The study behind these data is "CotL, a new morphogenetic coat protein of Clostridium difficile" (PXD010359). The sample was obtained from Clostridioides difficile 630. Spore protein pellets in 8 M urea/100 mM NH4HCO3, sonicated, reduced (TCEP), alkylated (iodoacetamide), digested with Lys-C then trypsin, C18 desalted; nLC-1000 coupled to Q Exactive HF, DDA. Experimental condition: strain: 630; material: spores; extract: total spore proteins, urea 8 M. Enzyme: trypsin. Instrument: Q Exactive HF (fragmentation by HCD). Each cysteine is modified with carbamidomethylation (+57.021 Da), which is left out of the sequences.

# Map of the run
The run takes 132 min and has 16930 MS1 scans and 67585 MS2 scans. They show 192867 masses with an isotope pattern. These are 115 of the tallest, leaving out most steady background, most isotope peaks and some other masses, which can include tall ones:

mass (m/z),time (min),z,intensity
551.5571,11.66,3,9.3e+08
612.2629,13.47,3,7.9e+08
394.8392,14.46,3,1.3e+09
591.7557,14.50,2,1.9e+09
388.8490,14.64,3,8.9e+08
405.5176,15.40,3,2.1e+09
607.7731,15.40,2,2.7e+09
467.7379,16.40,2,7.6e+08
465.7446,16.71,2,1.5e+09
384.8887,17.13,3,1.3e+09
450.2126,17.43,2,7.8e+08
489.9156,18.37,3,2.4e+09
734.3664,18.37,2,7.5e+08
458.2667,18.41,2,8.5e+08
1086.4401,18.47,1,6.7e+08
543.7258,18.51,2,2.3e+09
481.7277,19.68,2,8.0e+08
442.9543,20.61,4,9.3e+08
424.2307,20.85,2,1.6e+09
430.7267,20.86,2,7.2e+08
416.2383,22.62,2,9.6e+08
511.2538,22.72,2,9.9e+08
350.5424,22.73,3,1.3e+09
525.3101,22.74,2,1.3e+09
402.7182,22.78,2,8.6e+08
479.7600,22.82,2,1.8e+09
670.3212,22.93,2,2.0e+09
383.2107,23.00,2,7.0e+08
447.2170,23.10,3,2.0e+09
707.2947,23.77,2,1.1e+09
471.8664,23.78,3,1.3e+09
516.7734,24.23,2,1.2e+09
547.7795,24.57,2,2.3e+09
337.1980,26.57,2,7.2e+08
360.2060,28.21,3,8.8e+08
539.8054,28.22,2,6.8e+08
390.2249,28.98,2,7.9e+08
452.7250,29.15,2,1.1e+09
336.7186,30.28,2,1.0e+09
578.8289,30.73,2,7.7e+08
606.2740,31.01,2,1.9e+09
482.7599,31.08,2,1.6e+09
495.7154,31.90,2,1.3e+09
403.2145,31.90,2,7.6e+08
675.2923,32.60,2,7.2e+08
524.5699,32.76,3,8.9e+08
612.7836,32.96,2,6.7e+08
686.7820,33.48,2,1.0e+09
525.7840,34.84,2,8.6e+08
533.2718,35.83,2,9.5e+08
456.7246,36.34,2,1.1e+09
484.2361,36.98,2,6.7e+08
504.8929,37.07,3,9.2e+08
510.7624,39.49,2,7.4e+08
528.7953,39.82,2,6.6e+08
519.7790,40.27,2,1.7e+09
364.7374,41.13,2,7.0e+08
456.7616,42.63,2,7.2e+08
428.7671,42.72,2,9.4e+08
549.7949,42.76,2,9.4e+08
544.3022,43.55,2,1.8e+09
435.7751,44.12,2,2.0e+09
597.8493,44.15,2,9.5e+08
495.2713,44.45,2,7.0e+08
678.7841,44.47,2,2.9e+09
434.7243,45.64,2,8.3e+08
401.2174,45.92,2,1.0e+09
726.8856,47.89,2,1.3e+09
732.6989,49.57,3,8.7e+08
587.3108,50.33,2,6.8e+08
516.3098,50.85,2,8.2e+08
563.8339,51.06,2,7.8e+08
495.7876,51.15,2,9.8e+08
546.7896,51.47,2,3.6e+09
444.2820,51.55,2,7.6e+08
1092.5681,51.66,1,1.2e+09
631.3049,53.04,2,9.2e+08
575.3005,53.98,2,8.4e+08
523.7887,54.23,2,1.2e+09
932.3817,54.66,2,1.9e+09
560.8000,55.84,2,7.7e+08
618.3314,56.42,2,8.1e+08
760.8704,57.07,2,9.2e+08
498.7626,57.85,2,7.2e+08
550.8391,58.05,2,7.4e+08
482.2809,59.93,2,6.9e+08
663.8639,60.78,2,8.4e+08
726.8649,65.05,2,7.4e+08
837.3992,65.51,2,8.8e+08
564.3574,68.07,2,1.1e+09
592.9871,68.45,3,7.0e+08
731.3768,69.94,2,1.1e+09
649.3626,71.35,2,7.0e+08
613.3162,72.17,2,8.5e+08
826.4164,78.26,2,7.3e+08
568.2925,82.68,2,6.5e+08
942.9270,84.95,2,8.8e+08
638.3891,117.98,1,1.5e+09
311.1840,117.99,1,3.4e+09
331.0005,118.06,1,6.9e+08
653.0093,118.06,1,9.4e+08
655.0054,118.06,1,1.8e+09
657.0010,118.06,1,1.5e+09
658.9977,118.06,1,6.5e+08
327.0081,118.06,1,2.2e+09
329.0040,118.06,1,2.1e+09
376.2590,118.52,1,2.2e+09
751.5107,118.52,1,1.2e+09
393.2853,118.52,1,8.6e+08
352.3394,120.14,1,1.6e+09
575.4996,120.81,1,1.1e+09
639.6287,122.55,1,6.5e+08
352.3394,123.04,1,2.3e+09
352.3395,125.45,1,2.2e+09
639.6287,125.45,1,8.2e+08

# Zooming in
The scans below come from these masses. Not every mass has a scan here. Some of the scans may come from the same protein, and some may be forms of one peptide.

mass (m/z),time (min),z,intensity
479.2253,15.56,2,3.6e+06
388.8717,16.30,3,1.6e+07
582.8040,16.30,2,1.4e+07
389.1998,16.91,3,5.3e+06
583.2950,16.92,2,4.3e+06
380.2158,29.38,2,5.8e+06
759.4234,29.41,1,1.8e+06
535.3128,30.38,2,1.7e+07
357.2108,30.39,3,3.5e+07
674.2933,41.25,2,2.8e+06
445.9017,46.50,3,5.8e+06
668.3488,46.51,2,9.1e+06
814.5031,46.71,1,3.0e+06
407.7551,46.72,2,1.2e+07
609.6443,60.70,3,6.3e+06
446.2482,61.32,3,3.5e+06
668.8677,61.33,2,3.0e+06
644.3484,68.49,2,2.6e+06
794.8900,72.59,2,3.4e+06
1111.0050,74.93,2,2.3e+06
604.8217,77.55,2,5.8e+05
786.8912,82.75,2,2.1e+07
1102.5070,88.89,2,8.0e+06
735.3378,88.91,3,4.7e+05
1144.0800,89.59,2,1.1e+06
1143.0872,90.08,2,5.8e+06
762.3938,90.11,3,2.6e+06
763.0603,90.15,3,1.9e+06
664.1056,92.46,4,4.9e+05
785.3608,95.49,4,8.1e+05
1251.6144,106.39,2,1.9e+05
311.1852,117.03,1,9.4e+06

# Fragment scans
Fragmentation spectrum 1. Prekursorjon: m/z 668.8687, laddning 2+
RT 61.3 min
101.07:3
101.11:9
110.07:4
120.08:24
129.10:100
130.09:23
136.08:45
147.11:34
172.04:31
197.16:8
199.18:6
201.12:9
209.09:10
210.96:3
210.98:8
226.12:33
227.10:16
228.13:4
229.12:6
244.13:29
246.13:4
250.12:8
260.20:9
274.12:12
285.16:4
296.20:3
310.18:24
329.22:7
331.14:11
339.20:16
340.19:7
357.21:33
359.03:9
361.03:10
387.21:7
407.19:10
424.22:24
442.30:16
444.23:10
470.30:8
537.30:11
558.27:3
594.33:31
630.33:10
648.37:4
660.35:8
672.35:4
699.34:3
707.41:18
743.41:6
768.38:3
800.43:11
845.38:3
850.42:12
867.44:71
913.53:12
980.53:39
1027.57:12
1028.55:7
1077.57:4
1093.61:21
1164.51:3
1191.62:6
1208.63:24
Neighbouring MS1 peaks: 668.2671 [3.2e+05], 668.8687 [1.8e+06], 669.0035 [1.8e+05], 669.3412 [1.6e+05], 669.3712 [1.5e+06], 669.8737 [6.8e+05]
Peak assignments: 147.11 -> y1 +K, 310.18 -> y2 +Y, 424.22 -> y3 +N, 537.30 -> y4 +L, 594.33 -> y5 +G, 707.41 -> y6 +L, 867.44 -> y7 +C, 980.53 -> y8 +I, 1093.61 -> y9 +I, 1208.63 -> y10 +D, 244.13 -> b2 +KD, 357.21 -> b3 +I, 470.30 -> b4 +I, 630.33 -> b5 +C, 743.41 -> b6 +L, 800.43 -> b7 +G, 1027.57 -> b9 +LN, 129.10 -> y1-H2O, 130.09 -> y1-NH3, 407.19 -> y3-NH3, 850.42 -> y7-NH3, 1191.62 -> y10-NH3, 226.12 -> b2-H2O, 227.10 -> b2-NH3, 339.20 -> b3-H2O, 340.19 -> b3-NH3, 101.11 -> a1, 329.22 -> a3, 442.30 -> a4, 660.35 -> precursor-NH3++, 201.12 -> internal-DI-CO, 228.13 -> internal-LN, 229.12 -> internal-DI, 246.13 -> internal-IC-CO, 274.12 -> internal-IC, 285.16 -> internal-GLN, 331.14 -> internal-CLG, 387.21 -> internal-IIC, 444.23 -> internal-ICLG, 136.08 -> Imm-Y
Best hit: KDIICLGLNYK (99%)
Source protein: Isomerase/hydrolase (CD630_08400, Q18A35)

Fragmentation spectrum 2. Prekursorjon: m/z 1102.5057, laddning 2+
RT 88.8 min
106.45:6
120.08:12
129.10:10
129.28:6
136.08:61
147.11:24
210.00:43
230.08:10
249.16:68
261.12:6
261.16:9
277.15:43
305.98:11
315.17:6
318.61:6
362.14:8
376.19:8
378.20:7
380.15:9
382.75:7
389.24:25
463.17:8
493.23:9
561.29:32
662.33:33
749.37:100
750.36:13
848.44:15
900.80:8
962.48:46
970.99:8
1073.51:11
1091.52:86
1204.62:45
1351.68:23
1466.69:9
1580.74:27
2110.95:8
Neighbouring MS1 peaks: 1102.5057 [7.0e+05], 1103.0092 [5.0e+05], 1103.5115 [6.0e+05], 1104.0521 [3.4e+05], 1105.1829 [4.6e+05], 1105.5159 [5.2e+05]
Peak assignments: 147.11 -> y1 +K, 389.24 -> y3 +LE, 561.29 -> y5 +GD, 662.33 -> y6 +T, 749.37 -> y7 +S, 848.44 -> y8 +V, 962.48 -> y9 +N, 1091.52 -> y10 +E, 1204.62 -> y11 +I, 1351.68 -> y12 +F, 1466.69 -> y13 +D, 1580.74 -> y14 +N, 277.15 -> b2 +LY, 378.20 -> b3 +T, 493.23 -> b4 +D, 129.10 -> y1-H2O, 1073.51 -> y10-H2O, 249.16 -> a2, 230.08 -> internal-ND, 261.16 -> internal-FI, 376.19 -> internal-DFI, 380.15 -> internal-YTD, 120.08 -> Imm-F, 136.08 -> Imm-Y
Best hit: LYTDMNDFIENVSTGDLEK (99%)
Source protein: Isomerase/hydrolase (CD630_08400, Q18A35)

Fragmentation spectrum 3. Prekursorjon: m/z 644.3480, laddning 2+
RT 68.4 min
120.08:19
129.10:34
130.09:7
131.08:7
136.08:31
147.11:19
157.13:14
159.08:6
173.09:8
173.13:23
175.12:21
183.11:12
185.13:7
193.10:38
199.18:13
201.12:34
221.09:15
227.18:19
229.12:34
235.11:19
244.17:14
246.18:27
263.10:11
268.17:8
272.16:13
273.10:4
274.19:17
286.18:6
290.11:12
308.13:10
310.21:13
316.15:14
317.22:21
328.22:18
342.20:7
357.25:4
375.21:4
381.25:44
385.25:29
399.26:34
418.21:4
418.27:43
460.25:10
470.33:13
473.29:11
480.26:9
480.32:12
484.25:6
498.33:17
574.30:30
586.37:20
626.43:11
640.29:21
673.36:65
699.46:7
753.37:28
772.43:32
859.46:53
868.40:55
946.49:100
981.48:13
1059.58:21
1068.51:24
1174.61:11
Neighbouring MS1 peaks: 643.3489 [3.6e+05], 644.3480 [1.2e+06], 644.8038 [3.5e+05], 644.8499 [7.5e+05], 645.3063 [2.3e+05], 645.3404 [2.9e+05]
Peak assignments: 175.12 -> y1 +R, 274.19 -> y2 +V, 460.25 -> y4 +GE, 574.30 -> y5 +N, 673.36 -> y6 +V, 772.43 -> y7 +V, 859.46 -> y8 +S, 946.49 -> y9 +S, 1059.58 -> y10 +I, 1174.61 -> y11 +D, 229.12 -> b2 +LD, 342.20 -> b3 +I, 201.12 -> a2, 268.17 -> internal-SVV-H2O, 286.18 -> internal-SVV, 316.15 -> internal-DIS
Best hit: LDISSVVNGEVR (99%)
Source protein: Isomerase/hydrolase (CD630_08400, Q18A35)

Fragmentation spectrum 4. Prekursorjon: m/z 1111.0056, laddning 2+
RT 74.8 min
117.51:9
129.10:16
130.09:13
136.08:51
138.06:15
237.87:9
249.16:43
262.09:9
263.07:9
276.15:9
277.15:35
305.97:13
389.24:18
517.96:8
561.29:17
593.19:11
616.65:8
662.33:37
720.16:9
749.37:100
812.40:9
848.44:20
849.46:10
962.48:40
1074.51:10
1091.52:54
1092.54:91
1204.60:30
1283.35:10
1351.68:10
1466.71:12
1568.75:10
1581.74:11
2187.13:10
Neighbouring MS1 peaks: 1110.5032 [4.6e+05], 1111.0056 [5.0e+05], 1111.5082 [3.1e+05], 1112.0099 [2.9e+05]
Peak assignments: 276.15 -> y2 +EK, 389.24 -> y3 +L, 561.29 -> y5 +GD, 662.33 -> y6 +T, 749.37 -> y7 +S, 848.44 -> y8 +V, 962.48 -> y9 +N, 1091.52 -> y10 +E, 1204.60 -> y11 +I, 1351.68 -> y12 +F, 1466.71 -> y13 +D, 277.15 -> b2 +LY, 129.10 -> y1-H2O, 130.09 -> y1-NH3, 1074.51 -> y10-NH3, 249.16 -> a2, 262.09 -> internal-M(ox)N, 263.07 -> internal-DM(ox), 136.08 -> Imm-Y
Best hit: LYTDM(ox)NDFIENVSTGDLEK isolated at M+1 (95%)
Source protein: Isomerase/hydrolase (CD630_08400, Q18A35)

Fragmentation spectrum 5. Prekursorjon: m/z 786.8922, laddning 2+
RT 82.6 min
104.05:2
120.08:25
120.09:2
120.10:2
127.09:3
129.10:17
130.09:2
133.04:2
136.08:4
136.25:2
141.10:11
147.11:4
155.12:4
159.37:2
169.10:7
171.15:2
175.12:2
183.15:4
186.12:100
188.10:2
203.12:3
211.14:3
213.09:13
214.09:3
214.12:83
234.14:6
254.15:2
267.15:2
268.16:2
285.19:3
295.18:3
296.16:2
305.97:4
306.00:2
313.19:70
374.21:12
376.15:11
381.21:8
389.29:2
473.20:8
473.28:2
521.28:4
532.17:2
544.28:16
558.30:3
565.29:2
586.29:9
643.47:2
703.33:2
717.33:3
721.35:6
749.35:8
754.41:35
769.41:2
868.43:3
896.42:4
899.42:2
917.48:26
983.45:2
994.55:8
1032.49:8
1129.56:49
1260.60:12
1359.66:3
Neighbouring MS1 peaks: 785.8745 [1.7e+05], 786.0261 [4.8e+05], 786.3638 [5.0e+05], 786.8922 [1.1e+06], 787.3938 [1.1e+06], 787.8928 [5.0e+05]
Peak assignments: 147.11 -> y1 +K, 234.14 -> y2 +S, 381.21 -> y3 +F, 544.28 -> y4 +Y, 754.41 -> y6 +PI, 917.48 -> y7 +Y, 1032.49 -> y8 +D, 1129.56 -> y9 +P, 565.29 -> y9++, 1260.60 -> y10 +M, 1359.66 -> y11 +V, 214.12 -> b2 +NV, 313.19 -> b3 +V, 129.10 -> y1-H2O, 130.09 -> y1-NH3, 721.35 -> y12-NH3++, 295.18 -> b3-H2O, 296.16 -> b3-NH3, 186.12 -> a2, 285.19 -> a3, 183.15 -> internal-PI-CO, 211.14 -> internal-PI, 213.09 -> internal-PD, 374.21 -> internal-YPI, 376.15 -> internal-PDY, 473.20 -> internal-PDYP, 521.28 -> internal-PIYF, 586.29 -> internal-PDYPI, 749.35 -> internal-PDYPIY, 104.05 -> Imm-M, 120.08 -> Imm-F, 136.08 -> Imm-Y
Best hit: NVVMPDYPIYFSK (99%)
Source protein: Isomerase/hydrolase (CD630_08400, Q18A35)

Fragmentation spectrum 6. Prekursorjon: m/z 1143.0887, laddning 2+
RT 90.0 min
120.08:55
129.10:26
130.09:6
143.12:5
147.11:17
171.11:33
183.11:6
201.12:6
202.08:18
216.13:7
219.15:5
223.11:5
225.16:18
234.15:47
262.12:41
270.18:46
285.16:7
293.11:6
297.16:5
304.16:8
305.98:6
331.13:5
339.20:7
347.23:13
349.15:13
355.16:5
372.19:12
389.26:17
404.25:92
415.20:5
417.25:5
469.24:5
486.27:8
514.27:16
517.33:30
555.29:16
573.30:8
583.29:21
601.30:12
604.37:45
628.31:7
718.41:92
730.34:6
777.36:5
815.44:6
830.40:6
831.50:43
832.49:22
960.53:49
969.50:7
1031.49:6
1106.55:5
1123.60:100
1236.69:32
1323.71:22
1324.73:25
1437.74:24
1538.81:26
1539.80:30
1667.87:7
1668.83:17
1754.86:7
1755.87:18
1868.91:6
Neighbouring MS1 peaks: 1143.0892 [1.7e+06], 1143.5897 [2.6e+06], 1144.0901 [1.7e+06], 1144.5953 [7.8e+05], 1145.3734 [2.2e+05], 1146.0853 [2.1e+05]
Peak assignments: 147.11 -> y1 +K, 234.15 -> y2 +S, 347.23 -> y3 +L, 404.25 -> y4 +G, 517.33 -> y5 +L, 604.37 -> y6 +S, 718.41 -> y7 +N, 831.50 -> y8 +I, 960.53 -> y9 +E, 1123.60 -> y10 +Y, 1236.69 -> y11 +I, 1323.71 -> y12 +S, 1437.74 -> y13 +N, 1538.81 -> y14 +T, 1667.87 -> y15 +E, 1754.86 -> y16 +S, 1868.91 -> y17 +N, 171.11 -> b2 +IG, 270.18 -> b3 +V, 417.25 -> b4 +F, 129.10 -> y1-H2O, 130.09 -> y1-NH3, 216.13 -> y2-H2O, 514.27 -> b5-NH3, 601.30 -> b6-NH3, 730.34 -> b7-NH3, 830.40 -> b8-H2O, 1031.49 -> b10-H2O, 143.12 -> a2, 389.26 -> a4, 183.11 -> internal-SI-H2O, 201.12 -> internal-SI, 202.08 -> internal-NS, 262.12 -> internal-FN, 293.11 -> internal-YE, 304.16 -> internal-GVF, 349.15 -> internal-FNS, 372.19 -> internal-NSLG, 120.08 -> Imm-F, 1324.73 -> y12 13C
Best hit: IGVFNSETNSIYEINSLGLSK (99%)
Source protein: Isomerase/hydrolase (CD630_08400, Q18A35)

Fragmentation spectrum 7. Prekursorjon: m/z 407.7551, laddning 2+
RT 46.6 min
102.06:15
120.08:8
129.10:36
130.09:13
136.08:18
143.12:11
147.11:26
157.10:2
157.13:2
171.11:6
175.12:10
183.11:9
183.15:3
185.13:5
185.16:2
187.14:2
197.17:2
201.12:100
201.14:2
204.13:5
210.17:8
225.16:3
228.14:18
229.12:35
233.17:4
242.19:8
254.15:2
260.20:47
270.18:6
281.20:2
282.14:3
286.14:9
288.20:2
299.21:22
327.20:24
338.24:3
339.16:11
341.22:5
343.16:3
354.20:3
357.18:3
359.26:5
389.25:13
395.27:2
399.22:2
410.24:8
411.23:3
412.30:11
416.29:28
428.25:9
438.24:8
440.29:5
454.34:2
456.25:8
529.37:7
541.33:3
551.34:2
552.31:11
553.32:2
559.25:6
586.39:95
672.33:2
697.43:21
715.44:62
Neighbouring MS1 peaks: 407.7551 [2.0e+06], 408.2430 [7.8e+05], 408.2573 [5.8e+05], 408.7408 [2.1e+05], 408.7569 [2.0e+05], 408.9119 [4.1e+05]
Peak assignments: 147.11 -> y1 +K, 260.20 -> y2 +L, 359.26 -> y3 +V, 416.29 -> y4 +G, 529.37 -> y5 +I, 586.39 -> y6 +G, 715.44 -> y7 +E, 229.12 -> b2 +VE, 286.14 -> b3 +G, 399.22 -> b4 +I, 456.25 -> b5 +G, 129.10 -> y1-H2O, 130.09 -> y1-NH3, 242.19 -> y2-H2O, 697.43 -> y7-H2O, 438.24 -> b5-H2O, 201.12 -> a2, 428.25 -> a5, 143.12 -> internal-GI-CO, 157.10 -> internal-GV, 171.11 -> internal-GI, 228.14 -> internal-GIG, 270.18 -> internal-IGV, 327.20 -> internal-GIGV, 357.18 -> internal-EGIG, 102.06 -> Imm-E
Best hit: VEGIGVLK (99%)
Source protein: Isomerase/hydrolase (CD630_08400, Q18A35)

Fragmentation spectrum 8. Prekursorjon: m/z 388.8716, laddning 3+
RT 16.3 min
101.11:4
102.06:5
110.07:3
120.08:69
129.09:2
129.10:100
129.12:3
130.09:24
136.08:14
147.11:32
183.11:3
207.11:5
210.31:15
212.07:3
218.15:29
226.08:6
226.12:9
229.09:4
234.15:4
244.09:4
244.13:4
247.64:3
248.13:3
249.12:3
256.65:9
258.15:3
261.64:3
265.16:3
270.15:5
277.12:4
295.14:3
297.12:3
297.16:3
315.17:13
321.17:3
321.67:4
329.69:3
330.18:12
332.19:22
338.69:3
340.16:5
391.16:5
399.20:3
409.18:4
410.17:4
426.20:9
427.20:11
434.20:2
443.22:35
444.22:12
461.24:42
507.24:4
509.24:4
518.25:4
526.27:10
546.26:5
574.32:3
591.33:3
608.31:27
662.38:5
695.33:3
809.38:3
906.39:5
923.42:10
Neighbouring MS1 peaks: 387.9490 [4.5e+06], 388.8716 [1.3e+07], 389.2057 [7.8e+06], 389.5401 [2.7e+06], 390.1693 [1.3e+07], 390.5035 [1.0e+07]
Peak assignments: 147.11 -> y1 +K, 218.15 -> y2 +A, 332.19 -> y3 +N, 461.24 -> y4 +E, 608.31 -> y5 +F, 695.33 -> y6 +S, 809.38 -> y7 +N, 923.42 -> y8 +N, 526.27 -> y9++ +K, 129.10 -> y1-H2O, 130.09 -> y1-NH3, 315.17 -> y3-NH3, 443.22 -> y4-H2O, 906.39 -> y8-NH3, 270.15 -> b5-H2O++, 226.08 -> internal-EN-H2O, 229.09 -> internal-NN, 244.09 -> internal-EN, 249.12 -> internal-FE-CO, 277.12 -> internal-FE, 391.16 -> internal-FEN, 444.22 -> internal-KNNS, 101.11 -> Imm-K, 102.06 -> Imm-E, 120.08 -> Imm-F
Best hit: IKNNSFENAK (99%)
Source protein: Isomerase/hydrolase (CD630_08400, Q18A35)

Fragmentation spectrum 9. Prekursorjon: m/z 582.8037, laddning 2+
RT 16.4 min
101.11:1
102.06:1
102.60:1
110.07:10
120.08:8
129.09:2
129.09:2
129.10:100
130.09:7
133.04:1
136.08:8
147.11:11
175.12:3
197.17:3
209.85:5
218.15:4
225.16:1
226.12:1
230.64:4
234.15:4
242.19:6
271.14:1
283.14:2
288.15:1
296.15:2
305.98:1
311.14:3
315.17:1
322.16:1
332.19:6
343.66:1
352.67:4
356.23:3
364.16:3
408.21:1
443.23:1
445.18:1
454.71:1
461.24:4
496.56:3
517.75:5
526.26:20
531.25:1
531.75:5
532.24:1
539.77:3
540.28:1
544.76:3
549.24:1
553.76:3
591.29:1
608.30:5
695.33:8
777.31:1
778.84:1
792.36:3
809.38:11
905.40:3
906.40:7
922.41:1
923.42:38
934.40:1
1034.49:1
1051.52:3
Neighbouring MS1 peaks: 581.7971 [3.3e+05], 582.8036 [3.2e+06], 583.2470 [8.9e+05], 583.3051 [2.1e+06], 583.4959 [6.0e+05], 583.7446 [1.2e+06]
The same neutral mass as scan 8, in a different charge state and at about the same time. Shared peaks include that scan's y2, y3, y4, y5, y6, y7, y8 and y9++.
Peak assignments: 147.11 -> y1 +K, 218.15 -> y2 +A, 332.19 -> y3 +N, 461.24 -> y4 +E, 608.30 -> y5 +F, 695.33 -> y6 +S, 809.38 -> y7 +N, 923.42 -> y8 +N, 1051.52 -> y9 +K, 526.26 -> y9++, 242.19 -> b2 +IK, 356.23 -> b3 +N, 129.10 -> y1-H2O, 130.09 -> y1-NH3, 315.17 -> y3-NH3, 443.23 -> y4-H2O, 792.36 -> y7-NH3, 906.40 -> y8-NH3, 1034.49 -> y9-NH3, 517.75 -> y9-NH3++, 225.16 -> b2-NH3, 540.28 -> b5-NH3, 408.21 -> b7-H2O++, 101.11 -> Imm-K, 102.06 -> Imm-E, 120.08 -> Imm-F
Best hit: IKNNSFENAK (99%)
Source protein: Isomerase/hydrolase (CD630_08400, Q18A35)

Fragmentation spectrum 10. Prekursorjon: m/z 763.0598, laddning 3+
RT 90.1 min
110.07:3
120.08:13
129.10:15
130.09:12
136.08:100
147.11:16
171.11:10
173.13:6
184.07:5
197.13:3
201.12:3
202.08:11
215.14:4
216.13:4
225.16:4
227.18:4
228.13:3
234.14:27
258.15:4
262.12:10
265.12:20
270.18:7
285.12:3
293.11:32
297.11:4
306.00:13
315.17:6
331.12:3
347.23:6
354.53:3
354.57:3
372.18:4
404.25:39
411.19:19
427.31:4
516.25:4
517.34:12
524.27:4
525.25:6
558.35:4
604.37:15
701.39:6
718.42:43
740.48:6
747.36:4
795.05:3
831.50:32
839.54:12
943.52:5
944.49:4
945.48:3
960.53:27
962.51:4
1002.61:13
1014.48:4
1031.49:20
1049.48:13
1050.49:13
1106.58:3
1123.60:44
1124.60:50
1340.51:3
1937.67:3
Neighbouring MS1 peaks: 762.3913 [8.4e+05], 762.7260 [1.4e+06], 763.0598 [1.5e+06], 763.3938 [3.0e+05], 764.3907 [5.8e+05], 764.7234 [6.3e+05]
Peak assignments: 147.11 -> y1 +K, 234.14 -> y2 +S, 347.23 -> y3 +L, 404.25 -> y4 +G, 517.34 -> y5 +L, 604.37 -> y6 +S, 718.42 -> y7 +N, 831.50 -> y8 +I, 960.53 -> y9 +E, 1123.60 -> y10 +Y, 171.11 -> b2 +IG, 270.18 -> b3 +V, 747.36 -> b7, 1049.48 -> b10 +TNS, 129.10 -> y1-H2O, 130.09 -> y1-NH3, 216.13 -> y2-H2O, 701.39 -> y7-NH3, 943.52 -> y9-NH3, 1106.58 -> y10-NH3, 1031.49 -> b10-H2O, 173.13 -> internal-SI-CO, 184.07 -> internal-NS-H2O, 201.12 -> internal-SI, 202.08 -> internal-NS, 228.13 -> internal-IN, 258.15 -> internal-SLG, 262.12 -> internal-FN, 265.12 -> internal-YE-CO, 293.11 -> internal-YE, 315.17 -> internal-NSI, 331.12 -> internal-NSE, 120.08 -> Imm-F, 136.08 -> Imm-Y, 1050.49 -> b10 13C, 1124.60 -> y10 13C
Best hit: IGVFNSETNSIYEINSLGLSK isolated at M+2 (99%)
Source protein: Isomerase/hydrolase (CD630_08400, Q18A35)

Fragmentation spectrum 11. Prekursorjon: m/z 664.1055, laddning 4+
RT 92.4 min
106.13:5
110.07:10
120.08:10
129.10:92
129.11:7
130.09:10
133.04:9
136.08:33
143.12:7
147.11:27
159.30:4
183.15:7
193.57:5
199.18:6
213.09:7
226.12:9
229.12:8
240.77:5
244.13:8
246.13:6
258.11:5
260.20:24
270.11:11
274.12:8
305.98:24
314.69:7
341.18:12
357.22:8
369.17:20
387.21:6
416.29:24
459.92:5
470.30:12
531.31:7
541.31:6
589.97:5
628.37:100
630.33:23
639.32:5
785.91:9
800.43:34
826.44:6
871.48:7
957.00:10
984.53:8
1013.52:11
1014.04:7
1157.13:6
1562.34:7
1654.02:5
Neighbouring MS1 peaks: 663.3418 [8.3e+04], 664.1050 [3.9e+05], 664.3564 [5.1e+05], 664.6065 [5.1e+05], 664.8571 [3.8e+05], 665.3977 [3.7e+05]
Against scan 1, the neutral mass is about 1316.67 Da heavier. The peaks in common include that scan's b2, b3, b4, b5, b7 and y1.
Peak assignments: 147.11 -> y1 +K, 260.20 -> y2 +I, 416.29 -> y4 +GV, 531.31 -> y5 +D, 628.37 -> y6 +P, 314.69 -> y6++, 984.53 -> y9 +NEI, 244.13 -> b2 +KD, 357.22 -> b3 +I, 470.30 -> b4 +I, 630.33 -> b5 +C, 800.43 -> b7 +LG, 785.91 -> b13++, 957.00 -> b16++ +VNE, 1013.52 -> b17++ +I, 129.10 -> y1-H2O, 130.09 -> y1-NH3, 226.12 -> b2-H2O, 826.44 -> b14-H2O++, 213.09 -> internal-PD, 229.12 -> internal-DI, 270.11 -> internal-PDG, 274.12 -> internal-IC, 387.21 -> internal-IIC, 110.07 -> Imm-H, 133.04 -> Imm-C(cam), 136.08 -> Imm-Y
Best hit: KDIICLGLNYKDHVNEIPDGVIK (99%)
Source protein: Isomerase/hydrolase (CD630_08400, Q18A35)

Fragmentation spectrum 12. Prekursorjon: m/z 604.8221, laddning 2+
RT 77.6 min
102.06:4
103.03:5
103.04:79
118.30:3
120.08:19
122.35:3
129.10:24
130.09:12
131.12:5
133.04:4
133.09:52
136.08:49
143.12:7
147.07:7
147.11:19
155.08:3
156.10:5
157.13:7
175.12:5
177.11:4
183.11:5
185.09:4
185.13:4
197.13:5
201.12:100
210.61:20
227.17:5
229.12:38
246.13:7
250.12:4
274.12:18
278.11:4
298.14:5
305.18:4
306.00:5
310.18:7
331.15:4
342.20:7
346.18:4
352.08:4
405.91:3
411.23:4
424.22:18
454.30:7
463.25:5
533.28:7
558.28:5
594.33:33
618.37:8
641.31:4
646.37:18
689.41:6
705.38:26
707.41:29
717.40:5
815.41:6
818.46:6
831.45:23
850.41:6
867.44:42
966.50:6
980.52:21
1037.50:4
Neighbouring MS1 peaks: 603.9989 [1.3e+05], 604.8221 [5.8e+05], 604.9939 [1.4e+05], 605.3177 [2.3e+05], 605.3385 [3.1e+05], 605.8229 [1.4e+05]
Relative to scan 1, the neutral mass is about 128.09 Da lighter. Recurring here: scan 1's y1, y2, y3, y5, y6, y7 and y8. Shifted by that mass: scan 1's b3 to 229.12 (b2 here), b4 to 342.20 (b3 here).
Peak assignments: 147.11 -> y1 +K, 310.18 -> y2 +Y, 424.22 -> y3 +N, 594.33 -> y5 +GL, 707.41 -> y6 +L, 867.44 -> y7 +C, 980.52 -> y8 +I, 229.12 -> b2 +DI, 342.20 -> b3 +I, 129.10 -> y1-H2O, 130.09 -> y1-NH3, 850.41 -> y7-NH3, 201.12 -> a2, 227.17 -> internal-II, 246.13 -> internal-IC-CO, 250.12 -> internal-NY-CO, 274.12 -> internal-IC, 278.11 -> internal-NY, 331.15 -> internal-CLG, 133.04 -> Imm-C(cam), 136.08 -> Imm-Y
Best hit: DIICLGLNYK (99%)
Source protein: Isomerase/hydrolase (CD630_08400, Q18A35)

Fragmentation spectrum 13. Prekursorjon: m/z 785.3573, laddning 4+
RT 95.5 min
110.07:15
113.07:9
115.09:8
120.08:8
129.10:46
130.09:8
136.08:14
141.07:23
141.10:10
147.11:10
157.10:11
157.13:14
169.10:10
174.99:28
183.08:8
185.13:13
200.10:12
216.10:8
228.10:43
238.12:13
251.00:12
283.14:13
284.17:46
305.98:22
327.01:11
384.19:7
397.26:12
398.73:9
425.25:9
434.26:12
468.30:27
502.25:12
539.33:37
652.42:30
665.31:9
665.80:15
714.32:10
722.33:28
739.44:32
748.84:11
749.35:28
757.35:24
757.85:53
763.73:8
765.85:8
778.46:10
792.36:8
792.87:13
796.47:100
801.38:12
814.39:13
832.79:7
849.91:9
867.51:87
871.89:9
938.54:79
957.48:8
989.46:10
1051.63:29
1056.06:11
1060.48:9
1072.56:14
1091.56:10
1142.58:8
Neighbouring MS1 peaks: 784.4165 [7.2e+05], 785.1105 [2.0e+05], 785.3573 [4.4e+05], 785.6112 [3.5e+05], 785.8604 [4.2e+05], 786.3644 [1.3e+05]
Peak assignments: none
Best hit: unknown

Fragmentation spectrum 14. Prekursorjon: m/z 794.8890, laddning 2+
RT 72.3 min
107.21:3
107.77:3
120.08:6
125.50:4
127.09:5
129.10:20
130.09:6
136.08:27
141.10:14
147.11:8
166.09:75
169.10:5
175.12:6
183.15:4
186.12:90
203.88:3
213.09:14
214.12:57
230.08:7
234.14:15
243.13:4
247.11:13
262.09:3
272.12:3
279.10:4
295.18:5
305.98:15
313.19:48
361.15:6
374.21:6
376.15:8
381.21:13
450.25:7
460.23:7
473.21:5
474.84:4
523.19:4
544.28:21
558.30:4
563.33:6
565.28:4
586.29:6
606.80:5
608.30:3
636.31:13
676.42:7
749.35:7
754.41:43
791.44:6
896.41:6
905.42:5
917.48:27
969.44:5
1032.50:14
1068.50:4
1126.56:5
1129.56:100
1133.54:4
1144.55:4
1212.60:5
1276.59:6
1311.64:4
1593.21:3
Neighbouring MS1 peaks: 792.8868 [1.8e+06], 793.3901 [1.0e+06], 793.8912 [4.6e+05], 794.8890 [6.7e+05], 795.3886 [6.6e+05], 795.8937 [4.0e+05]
Against scan 5, this peptide measures about 15.99 Da heavier. Recurring here: that scan's y2, y3, y4, y6, y7, y8, y9 and y9++. Moved by the same mass: that scan's y10 to 1276.59.
Peak assignments: 147.11 -> y1 +K, 234.14 -> y2 +S, 381.21 -> y3 +F, 544.28 -> y4 +Y, 754.41 -> y6 +PI, 917.48 -> y7 +Y, 1032.50 -> y8 +D, 1129.56 -> y9 +P, 565.28 -> y9++, 1276.59 -> y10 +M(ox), 214.12 -> b2 +NV, 313.19 -> b3 +V, 460.23 -> b4 +M(ox), 129.10 -> y1-H2O, 130.09 -> y1-NH3, 1212.60 -> y10-CH4SO, 295.18 -> b3-H2O, 608.30 -> b6-CH4SO, 186.12 -> a2, 213.09 -> internal-PD, 247.11 -> internal-VM(ox), 279.10 -> internal-DY, 376.15 -> internal-PDY, 523.19 -> internal-M(ox)PDY, 586.29 -> internal-PDYPI, 749.35 -> internal-PDYPIY, 120.08 -> Imm-F, 136.08 -> Imm-Y
Best hit: NVVM(ox)PDYPIYFSK (99%)
Source protein: Isomerase/hydrolase (CD630_08400, Q18A35)

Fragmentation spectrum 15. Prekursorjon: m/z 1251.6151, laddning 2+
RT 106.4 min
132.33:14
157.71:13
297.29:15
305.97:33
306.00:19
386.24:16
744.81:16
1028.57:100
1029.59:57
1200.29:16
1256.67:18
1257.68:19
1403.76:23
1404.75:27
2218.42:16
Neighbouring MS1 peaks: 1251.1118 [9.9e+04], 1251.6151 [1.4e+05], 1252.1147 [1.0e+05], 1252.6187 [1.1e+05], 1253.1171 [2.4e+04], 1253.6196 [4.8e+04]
Peak assignments: 1028.57 -> y9, 1256.67 -> y11 +DI, 1403.76 -> y12 +F, 1257.68 -> y11 13C
Best hit: QDSNTEYFIFDIPTIINDLSR isolated at M+1 (60%) / another sequence or form (40%)
Source protein: Isomerase/hydrolase (CD630_08400, Q18A35), if the peptide is right

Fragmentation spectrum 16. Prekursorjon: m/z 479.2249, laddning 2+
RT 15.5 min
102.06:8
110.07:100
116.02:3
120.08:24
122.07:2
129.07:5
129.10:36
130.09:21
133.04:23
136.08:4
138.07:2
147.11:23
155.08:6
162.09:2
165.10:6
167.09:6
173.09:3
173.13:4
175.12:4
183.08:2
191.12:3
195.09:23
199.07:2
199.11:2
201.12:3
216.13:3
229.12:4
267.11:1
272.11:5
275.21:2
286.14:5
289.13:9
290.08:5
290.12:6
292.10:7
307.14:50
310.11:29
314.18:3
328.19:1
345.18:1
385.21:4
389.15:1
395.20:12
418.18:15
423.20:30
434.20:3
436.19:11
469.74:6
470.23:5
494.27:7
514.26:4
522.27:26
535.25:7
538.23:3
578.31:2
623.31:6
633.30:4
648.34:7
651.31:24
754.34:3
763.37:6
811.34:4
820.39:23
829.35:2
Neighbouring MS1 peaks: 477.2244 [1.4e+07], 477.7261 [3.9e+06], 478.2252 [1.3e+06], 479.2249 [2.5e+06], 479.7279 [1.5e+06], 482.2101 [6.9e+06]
Peak assignments: 147.11 -> y1 +K, 307.14 -> y2 +C, 436.19 -> y3 +E, 535.25 -> y4 +V, 648.34 -> y5 +I, 763.37 -> y6 +D, 820.39 -> y7 +G, 195.09 -> b2 +HG, 310.11 -> b3 +D, 423.20 -> b4 +I, 522.27 -> b5 +V, 651.31 -> b6 +E, 811.34 -> b7 +C, 129.10 -> y1-H2O, 130.09 -> y1-NH3, 289.13 -> y2-H2O, 290.12 -> y2-NH3, 418.18 -> y3-H2O, 292.10 -> b3-H2O, 633.30 -> b6-H2O, 167.09 -> a2, 395.20 -> a4, 494.27 -> a5, 623.31 -> a6, 201.12 -> internal-DI-CO, 229.12 -> internal-DI, 286.14 -> internal-GDI, 290.08 -> internal-EC, 328.19 -> internal-DIV, 385.21 -> internal-GDIV, 389.15 -> internal-VEC, 102.06 -> Imm-E, 110.07 -> Imm-H, 133.04 -> Imm-C(cam)
Best hit: HGDIVECK (99%)
Source protein: Isomerase/hydrolase (CD630_08400, Q18A35)

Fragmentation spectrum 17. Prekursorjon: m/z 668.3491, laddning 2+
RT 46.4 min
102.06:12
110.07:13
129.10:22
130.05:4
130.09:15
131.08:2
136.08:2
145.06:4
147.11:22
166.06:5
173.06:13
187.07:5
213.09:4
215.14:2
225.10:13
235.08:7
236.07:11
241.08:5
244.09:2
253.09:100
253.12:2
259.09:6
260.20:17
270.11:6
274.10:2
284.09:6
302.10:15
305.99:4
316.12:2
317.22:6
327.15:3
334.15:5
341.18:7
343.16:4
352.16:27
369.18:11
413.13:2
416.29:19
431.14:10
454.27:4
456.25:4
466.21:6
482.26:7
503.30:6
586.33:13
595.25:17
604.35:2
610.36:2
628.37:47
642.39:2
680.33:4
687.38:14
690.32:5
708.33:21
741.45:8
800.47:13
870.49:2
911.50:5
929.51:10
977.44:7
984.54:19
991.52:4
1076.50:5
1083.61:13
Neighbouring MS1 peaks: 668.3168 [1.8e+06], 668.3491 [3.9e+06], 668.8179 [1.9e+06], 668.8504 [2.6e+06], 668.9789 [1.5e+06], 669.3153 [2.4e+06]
Relative to scan 11, this peptide measures about 1317.71 Da lighter. Recurring here: that scan's y1, y2, y4, y6 and y9.
Peak assignments: 147.11 -> y1 +K, 260.20 -> y2 +I, 416.29 -> y4 +GV, 628.37 -> y6 +PD, 741.45 -> y7 +I, 870.49 -> y8 +E, 984.54 -> y9 +N, 1083.61 -> y10 +V, 253.09 -> b2 +DH, 352.16 -> b3 +V, 466.21 -> b4 +N, 595.25 -> b5 +E, 708.33 -> b6 +I, 977.44 -> b9 +PDG, 1076.50 -> b10 +V, 129.10 -> y1-H2O, 130.09 -> y1-NH3, 610.36 -> y6-H2O, 235.08 -> b2-H2O, 334.15 -> b3-H2O, 690.32 -> b6-H2O, 225.10 -> a2, 680.33 -> a6, 145.06 -> internal-DG-CO, 173.06 -> internal-DG, 213.09 -> internal-PD, 244.09 -> internal-NE, 270.11 -> internal-PDG, 343.16 -> internal-VNE, 369.18 -> internal-PDGV, 482.26 -> internal-PDGVI, 102.06 -> Imm-E, 110.07 -> Imm-H
Best hit: DHVNEIPDGVIK (99%)
Source protein: Isomerase/hydrolase (CD630_08400, Q18A35)

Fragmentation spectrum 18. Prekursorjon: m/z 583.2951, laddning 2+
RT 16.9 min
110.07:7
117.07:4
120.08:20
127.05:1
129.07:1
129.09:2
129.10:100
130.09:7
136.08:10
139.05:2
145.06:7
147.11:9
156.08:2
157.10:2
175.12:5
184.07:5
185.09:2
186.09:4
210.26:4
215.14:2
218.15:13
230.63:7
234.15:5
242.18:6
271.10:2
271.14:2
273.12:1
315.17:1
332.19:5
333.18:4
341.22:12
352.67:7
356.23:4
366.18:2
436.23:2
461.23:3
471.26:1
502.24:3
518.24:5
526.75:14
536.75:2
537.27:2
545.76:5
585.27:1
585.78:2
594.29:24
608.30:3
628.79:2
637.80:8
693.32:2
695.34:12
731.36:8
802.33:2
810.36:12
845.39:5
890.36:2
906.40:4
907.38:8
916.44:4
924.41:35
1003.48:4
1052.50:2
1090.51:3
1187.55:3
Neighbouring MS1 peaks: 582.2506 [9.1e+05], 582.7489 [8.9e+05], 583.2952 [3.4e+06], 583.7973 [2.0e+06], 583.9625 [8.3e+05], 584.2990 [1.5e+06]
Against scan 8, this peptide measures about 0.98 Da heavier. Shared peaks include scan 8's y1, y2, y3, y4, y5 and y6. Moved by the same mass, divided by the ion's charge: scan 8's y7 to 810.36, y8 to 924.41, y9++ to 526.75.
Peak assignments: 147.11 -> y1 +K, 218.15 -> y2 +A, 332.19 -> y3 +N, 461.23 -> y4 +E, 608.30 -> y5 +F, 695.34 -> y6 +S, 810.36 -> y7 +N(deam), 924.41 -> y8 +N, 1052.50 -> y9 +K, 526.75 -> y9++, 242.18 -> b2 +IK, 356.23 -> b3 +N, 471.26 -> b4 +N(deam), 129.10 -> y1-H2O, 130.09 -> y1-NH3, 315.17 -> y3-NH3, 906.40 -> y8-H2O, 907.38 -> y8-NH3, 518.24 -> y9-NH3++, 120.08 -> Imm-F
Best hit: IKNN(deam)SFENAK (99%)
Source protein: Isomerase/hydrolase (CD630_08400, Q18A35)

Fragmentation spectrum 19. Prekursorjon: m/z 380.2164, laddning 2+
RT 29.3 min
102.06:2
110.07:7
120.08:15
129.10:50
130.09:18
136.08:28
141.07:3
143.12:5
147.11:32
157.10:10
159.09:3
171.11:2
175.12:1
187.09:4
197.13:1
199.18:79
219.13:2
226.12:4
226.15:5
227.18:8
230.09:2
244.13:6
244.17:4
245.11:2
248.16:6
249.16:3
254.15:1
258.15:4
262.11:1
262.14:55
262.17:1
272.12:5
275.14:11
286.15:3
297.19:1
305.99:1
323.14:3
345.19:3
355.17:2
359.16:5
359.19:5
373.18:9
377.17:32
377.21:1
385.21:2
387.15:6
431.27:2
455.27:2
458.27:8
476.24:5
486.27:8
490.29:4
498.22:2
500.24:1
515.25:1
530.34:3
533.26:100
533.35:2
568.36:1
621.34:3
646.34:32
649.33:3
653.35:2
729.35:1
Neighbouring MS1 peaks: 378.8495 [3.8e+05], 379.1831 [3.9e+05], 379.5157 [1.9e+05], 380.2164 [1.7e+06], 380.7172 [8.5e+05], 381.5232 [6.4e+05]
Peak assignments: 147.11 -> y1 +K, 262.14 -> y2 +D, 377.17 -> y3 +D, 476.24 -> y4 +V, 533.26 -> y5 +G, 646.34 -> y6 +I, 227.18 -> b2 +II, 129.10 -> y1-H2O, 130.09 -> y1-NH3, 244.13 -> y2-H2O, 245.11 -> y2-NH3, 359.16 -> y3-H2O, 515.25 -> y5-H2O, 199.18 -> a2, 143.12 -> internal-IG-CO, 157.10 -> internal-GV, 171.11 -> internal-IG, 272.12 -> internal-GVD, 385.21 -> internal-IGVD, 387.15 -> internal-GVDD
Best hit: IIGVDDK (99%)
Source protein: Isomerase/hydrolase (CD630_08400, Q18A35)
Looks chimeric with: RESLYIETK (3+), giving 248.16 -> y2, 286.15 -> b2, 373.18 -> b3, 486.27 -> b4, 490.29 -> y4, 649.33 -> b5, 653.35 -> y5

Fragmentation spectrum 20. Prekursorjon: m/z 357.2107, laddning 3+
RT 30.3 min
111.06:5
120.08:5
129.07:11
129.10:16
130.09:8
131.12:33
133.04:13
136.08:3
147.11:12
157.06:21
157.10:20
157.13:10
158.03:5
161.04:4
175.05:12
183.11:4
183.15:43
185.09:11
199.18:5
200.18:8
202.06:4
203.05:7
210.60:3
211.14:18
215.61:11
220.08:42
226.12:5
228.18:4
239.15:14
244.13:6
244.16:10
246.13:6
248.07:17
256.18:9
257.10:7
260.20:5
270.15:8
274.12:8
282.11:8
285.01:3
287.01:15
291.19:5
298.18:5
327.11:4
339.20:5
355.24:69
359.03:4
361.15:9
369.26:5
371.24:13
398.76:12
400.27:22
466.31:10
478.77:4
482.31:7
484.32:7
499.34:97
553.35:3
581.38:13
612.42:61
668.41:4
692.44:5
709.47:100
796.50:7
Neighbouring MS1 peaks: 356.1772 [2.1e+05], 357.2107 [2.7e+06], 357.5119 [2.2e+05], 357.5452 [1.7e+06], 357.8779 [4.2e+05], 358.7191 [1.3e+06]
Peak assignments: 147.11 -> y1 +K, 244.16 -> y2 +P, 400.27 -> y3 +R, 499.34 -> y4 +V, 612.42 -> y5 +I, 709.47 -> y6 +P, 355.24 -> y6++, 796.50 -> y7 +S, 398.76 -> y7++, 478.77 -> y8++ +C, 274.12 -> b2 +LC, 361.15 -> b3 +S, 129.10 -> y1-H2O, 130.09 -> y1-NH3, 482.31 -> y4-NH3, 692.44 -> y6-NH3, 246.13 -> a2, 157.10 -> internal-SP-CO, 183.15 -> internal-PI-CO, 185.09 -> internal-SP, 211.14 -> internal-PI, 220.08 -> internal-CS-CO, 248.07 -> internal-CS, 256.18 -> internal-VR, 298.18 -> internal-SPI, 369.26 -> internal-IVR, 466.31 -> internal-PIVR, 133.04 -> Imm-C(cam)
Best hit: LCSPIVRPK (99%)
Source protein: Isomerase/hydrolase (CD630_08400, Q18A35)

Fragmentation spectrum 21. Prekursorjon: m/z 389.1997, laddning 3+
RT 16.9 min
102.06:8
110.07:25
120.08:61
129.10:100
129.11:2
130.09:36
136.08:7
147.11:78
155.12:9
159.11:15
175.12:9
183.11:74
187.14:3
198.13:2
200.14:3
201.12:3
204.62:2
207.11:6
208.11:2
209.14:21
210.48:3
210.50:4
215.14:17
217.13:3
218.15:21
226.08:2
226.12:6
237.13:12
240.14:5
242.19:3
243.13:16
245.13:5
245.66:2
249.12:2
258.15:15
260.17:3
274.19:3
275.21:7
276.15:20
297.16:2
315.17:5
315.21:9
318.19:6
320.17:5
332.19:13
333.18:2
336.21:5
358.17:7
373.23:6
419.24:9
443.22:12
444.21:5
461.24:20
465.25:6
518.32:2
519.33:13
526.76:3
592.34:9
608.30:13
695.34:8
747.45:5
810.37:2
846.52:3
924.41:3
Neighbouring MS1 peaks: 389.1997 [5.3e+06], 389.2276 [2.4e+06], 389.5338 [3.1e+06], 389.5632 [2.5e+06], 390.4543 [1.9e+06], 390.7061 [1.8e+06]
Same neutral mass as scan 18, in a different charge state and at about the same time. Recurring here: scan 18's y2, y3, y4, y5, y6, y7, y8 and y9++.
Peak assignments: 147.11 -> y1 +K, 218.15 -> y2 +A, 332.19 -> y3 +N, 461.24 -> y4 +E, 608.30 -> y5 +F, 695.34 -> y6 +S, 810.37 -> y7 +N(deam), 924.41 -> y8 +N, 526.76 -> y9++ +K, 242.19 -> b2 +IK, 129.10 -> y1-H2O, 130.09 -> y1-NH3, 200.14 -> y2-H2O, 201.12 -> y2-NH3, 315.17 -> y3-NH3, 443.22 -> y4-H2O, 444.21 -> y4-NH3, 358.17 -> internal-KNN(deam), 102.06 -> Imm-E, 120.08 -> Imm-F
Best hit: IKNN(deam)SFENAK (80%) / IKN(deam)NSFENAK (20%)
The peaks do not settle the modification site.
Source protein: Isomerase/hydrolase (CD630_08400, Q18A35)

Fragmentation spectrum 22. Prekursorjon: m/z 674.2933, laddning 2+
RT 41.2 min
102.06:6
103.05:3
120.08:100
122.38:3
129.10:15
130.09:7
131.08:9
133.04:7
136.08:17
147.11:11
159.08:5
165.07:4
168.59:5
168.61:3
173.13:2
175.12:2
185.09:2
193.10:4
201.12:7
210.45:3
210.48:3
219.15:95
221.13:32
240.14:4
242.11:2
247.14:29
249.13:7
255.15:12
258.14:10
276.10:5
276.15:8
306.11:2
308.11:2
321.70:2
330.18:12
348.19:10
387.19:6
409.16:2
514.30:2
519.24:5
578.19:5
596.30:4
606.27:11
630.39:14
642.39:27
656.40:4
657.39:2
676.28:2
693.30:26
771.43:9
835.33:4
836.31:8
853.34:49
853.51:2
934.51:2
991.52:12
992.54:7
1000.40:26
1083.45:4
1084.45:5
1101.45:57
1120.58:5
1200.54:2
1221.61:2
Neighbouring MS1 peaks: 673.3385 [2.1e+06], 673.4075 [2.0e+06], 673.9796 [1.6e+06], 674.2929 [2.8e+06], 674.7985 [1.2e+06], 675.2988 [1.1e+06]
Peak assignments: 147.11 -> y1 +K, 276.15 -> y2 +E, 519.24 -> y4 +NE, 606.27 -> y5 +S, 693.30 -> y6 +S, 853.34 -> y7 +C, 1000.40 -> y8 +F, 1101.45 -> y9 +T, 1200.54 -> y10 +V, 247.14 -> b2 +FV, 348.19 -> b3 +T, 129.10 -> y1-H2O, 130.09 -> y1-NH3, 258.14 -> y2-H2O, 387.19 -> y3-H2O, 676.28 -> y6-NH3, 835.33 -> y7-H2O, 836.31 -> y7-NH3, 1083.45 -> y9-H2O, 330.18 -> b3-H2O, 219.15 -> a2, 173.13 -> internal-VT-CO, 201.12 -> internal-VT, 221.13 -> internal-TF-CO, 249.13 -> internal-TF, 308.11 -> internal-FC, 409.16 -> internal-TFC, 102.06 -> Imm-E, 120.08 -> Imm-F, 133.04 -> Imm-C(cam), 1084.45 -> y9-H2O 13C
Best hit: FVTFCSSNEEK (90%)
Source protein: Isomerase/hydrolase (CD630_08400, Q18A35)

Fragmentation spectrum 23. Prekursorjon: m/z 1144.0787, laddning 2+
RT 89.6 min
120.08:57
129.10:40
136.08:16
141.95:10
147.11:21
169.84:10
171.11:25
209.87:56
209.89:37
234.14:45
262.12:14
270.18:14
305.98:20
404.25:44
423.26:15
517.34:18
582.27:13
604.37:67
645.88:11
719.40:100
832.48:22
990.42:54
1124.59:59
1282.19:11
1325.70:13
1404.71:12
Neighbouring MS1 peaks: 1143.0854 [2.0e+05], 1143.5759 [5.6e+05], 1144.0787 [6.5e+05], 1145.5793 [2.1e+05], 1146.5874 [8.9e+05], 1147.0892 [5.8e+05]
Peak assignments: 147.11 -> y1 +K, 234.14 -> y2 +S, 404.25 -> y4 +GL, 517.34 -> y5 +L, 604.37 -> y6 +S, 719.40 -> y7 +N(deam), 832.48 -> y8 +I, 1124.59 -> y10 +YE, 171.11 -> b2 +IG, 270.18 -> b3 +V, 129.10 -> y1-H2O, 262.12 -> internal-FN, 120.08 -> Imm-F, 136.08 -> Imm-Y
Best hit: IGVFNSETNSIYEIN(deam)SLGLSK isolated at M+1 (90%)
Source protein: Isomerase/hydrolase (CD630_08400, Q18A35)

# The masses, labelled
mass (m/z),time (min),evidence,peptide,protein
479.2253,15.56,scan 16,HGDIVECK,Isomerase/hydrolase (Q18A35)
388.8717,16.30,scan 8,IKNNSFENAK,Isomerase/hydrolase (Q18A35)
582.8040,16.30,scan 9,IKNNSFENAK,Isomerase/hydrolase (Q18A35)
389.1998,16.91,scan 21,IKNN(deam)SFENAK (site uncertain),Isomerase/hydrolase (Q18A35)
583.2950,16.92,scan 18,IKNN(deam)SFENAK,Isomerase/hydrolase (Q18A35)
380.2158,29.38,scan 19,IIGVDDK,Isomerase/hydrolase (Q18A35)
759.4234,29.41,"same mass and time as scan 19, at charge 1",IIGVDDK,Isomerase/hydrolase (Q18A35)
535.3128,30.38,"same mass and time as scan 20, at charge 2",LCSPIVRPK,Isomerase/hydrolase (Q18A35)
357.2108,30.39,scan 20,LCSPIVRPK,Isomerase/hydrolase (Q18A35)
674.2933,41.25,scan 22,FVTFCSSNEEK,Isomerase/hydrolase (Q18A35)
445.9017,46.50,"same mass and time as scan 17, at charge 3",DHVNEIPDGVIK,Isomerase/hydrolase (Q18A35)
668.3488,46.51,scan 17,DHVNEIPDGVIK,Isomerase/hydrolase (Q18A35)
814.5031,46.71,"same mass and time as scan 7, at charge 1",VEGIGVLK,Isomerase/hydrolase (Q18A35)
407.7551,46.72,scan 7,VEGIGVLK,Isomerase/hydrolase (Q18A35)
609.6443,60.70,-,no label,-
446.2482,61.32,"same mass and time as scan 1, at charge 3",KDIICLGLNYK,Isomerase/hydrolase (Q18A35)
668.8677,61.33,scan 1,KDIICLGLNYK,Isomerase/hydrolase (Q18A35)
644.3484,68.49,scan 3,LDISSVVNGEVR,Isomerase/hydrolase (Q18A35)
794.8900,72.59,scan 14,NVVM(ox)PDYPIYFSK,Isomerase/hydrolase (Q18A35)
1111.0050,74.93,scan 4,LYTDM(ox)NDFIENVSTGDLEK isolated at M+1,Isomerase/hydrolase (Q18A35)
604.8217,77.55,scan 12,DIICLGLNYK,Isomerase/hydrolase (Q18A35)
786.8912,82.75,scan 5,NVVMPDYPIYFSK,Isomerase/hydrolase (Q18A35)
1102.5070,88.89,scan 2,LYTDMNDFIENVSTGDLEK,Isomerase/hydrolase (Q18A35)
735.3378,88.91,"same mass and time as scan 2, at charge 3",LYTDMNDFIENVSTGDLEK,Isomerase/hydrolase (Q18A35)
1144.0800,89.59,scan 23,IGVFNSETNSIYEIN(deam)SLGLSK isolated at M+1,Isomerase/hydrolase (Q18A35)
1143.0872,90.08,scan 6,IGVFNSETNSIYEINSLGLSK,Isomerase/hydrolase (Q18A35)
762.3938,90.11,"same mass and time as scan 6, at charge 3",IGVFNSETNSIYEINSLGLSK,Isomerase/hydrolase (Q18A35)
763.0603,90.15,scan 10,IGVFNSETNSIYEINSLGLSK isolated at M+2,Isomerase/hydrolase (Q18A35)
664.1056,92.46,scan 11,KDIICLGLNYKDHVNEIPDGVIK,Isomerase/hydrolase (Q18A35)
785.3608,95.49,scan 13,no label,-
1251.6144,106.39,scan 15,QDSNTEYFIFDIPTIINDLSR isolated at M+1 (uncertain),"Isomerase/hydrolase (Q18A35), if the peptide is right"
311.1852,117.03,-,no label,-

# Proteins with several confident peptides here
- Scans 1, 2, 3, 4, 5, 6, 7, 8, 9, 10, 11, 12, 14, 16, 17, 18, 19, 20, 21, 22 and 23: 14 peptides of Isomerase/hydrolase (CD630_08400, Q18A35). These scans cover residues 3-63, 72-116, 121-127, 213-224 and 275-290 of its 294 residues. Scan 15 may belong here too.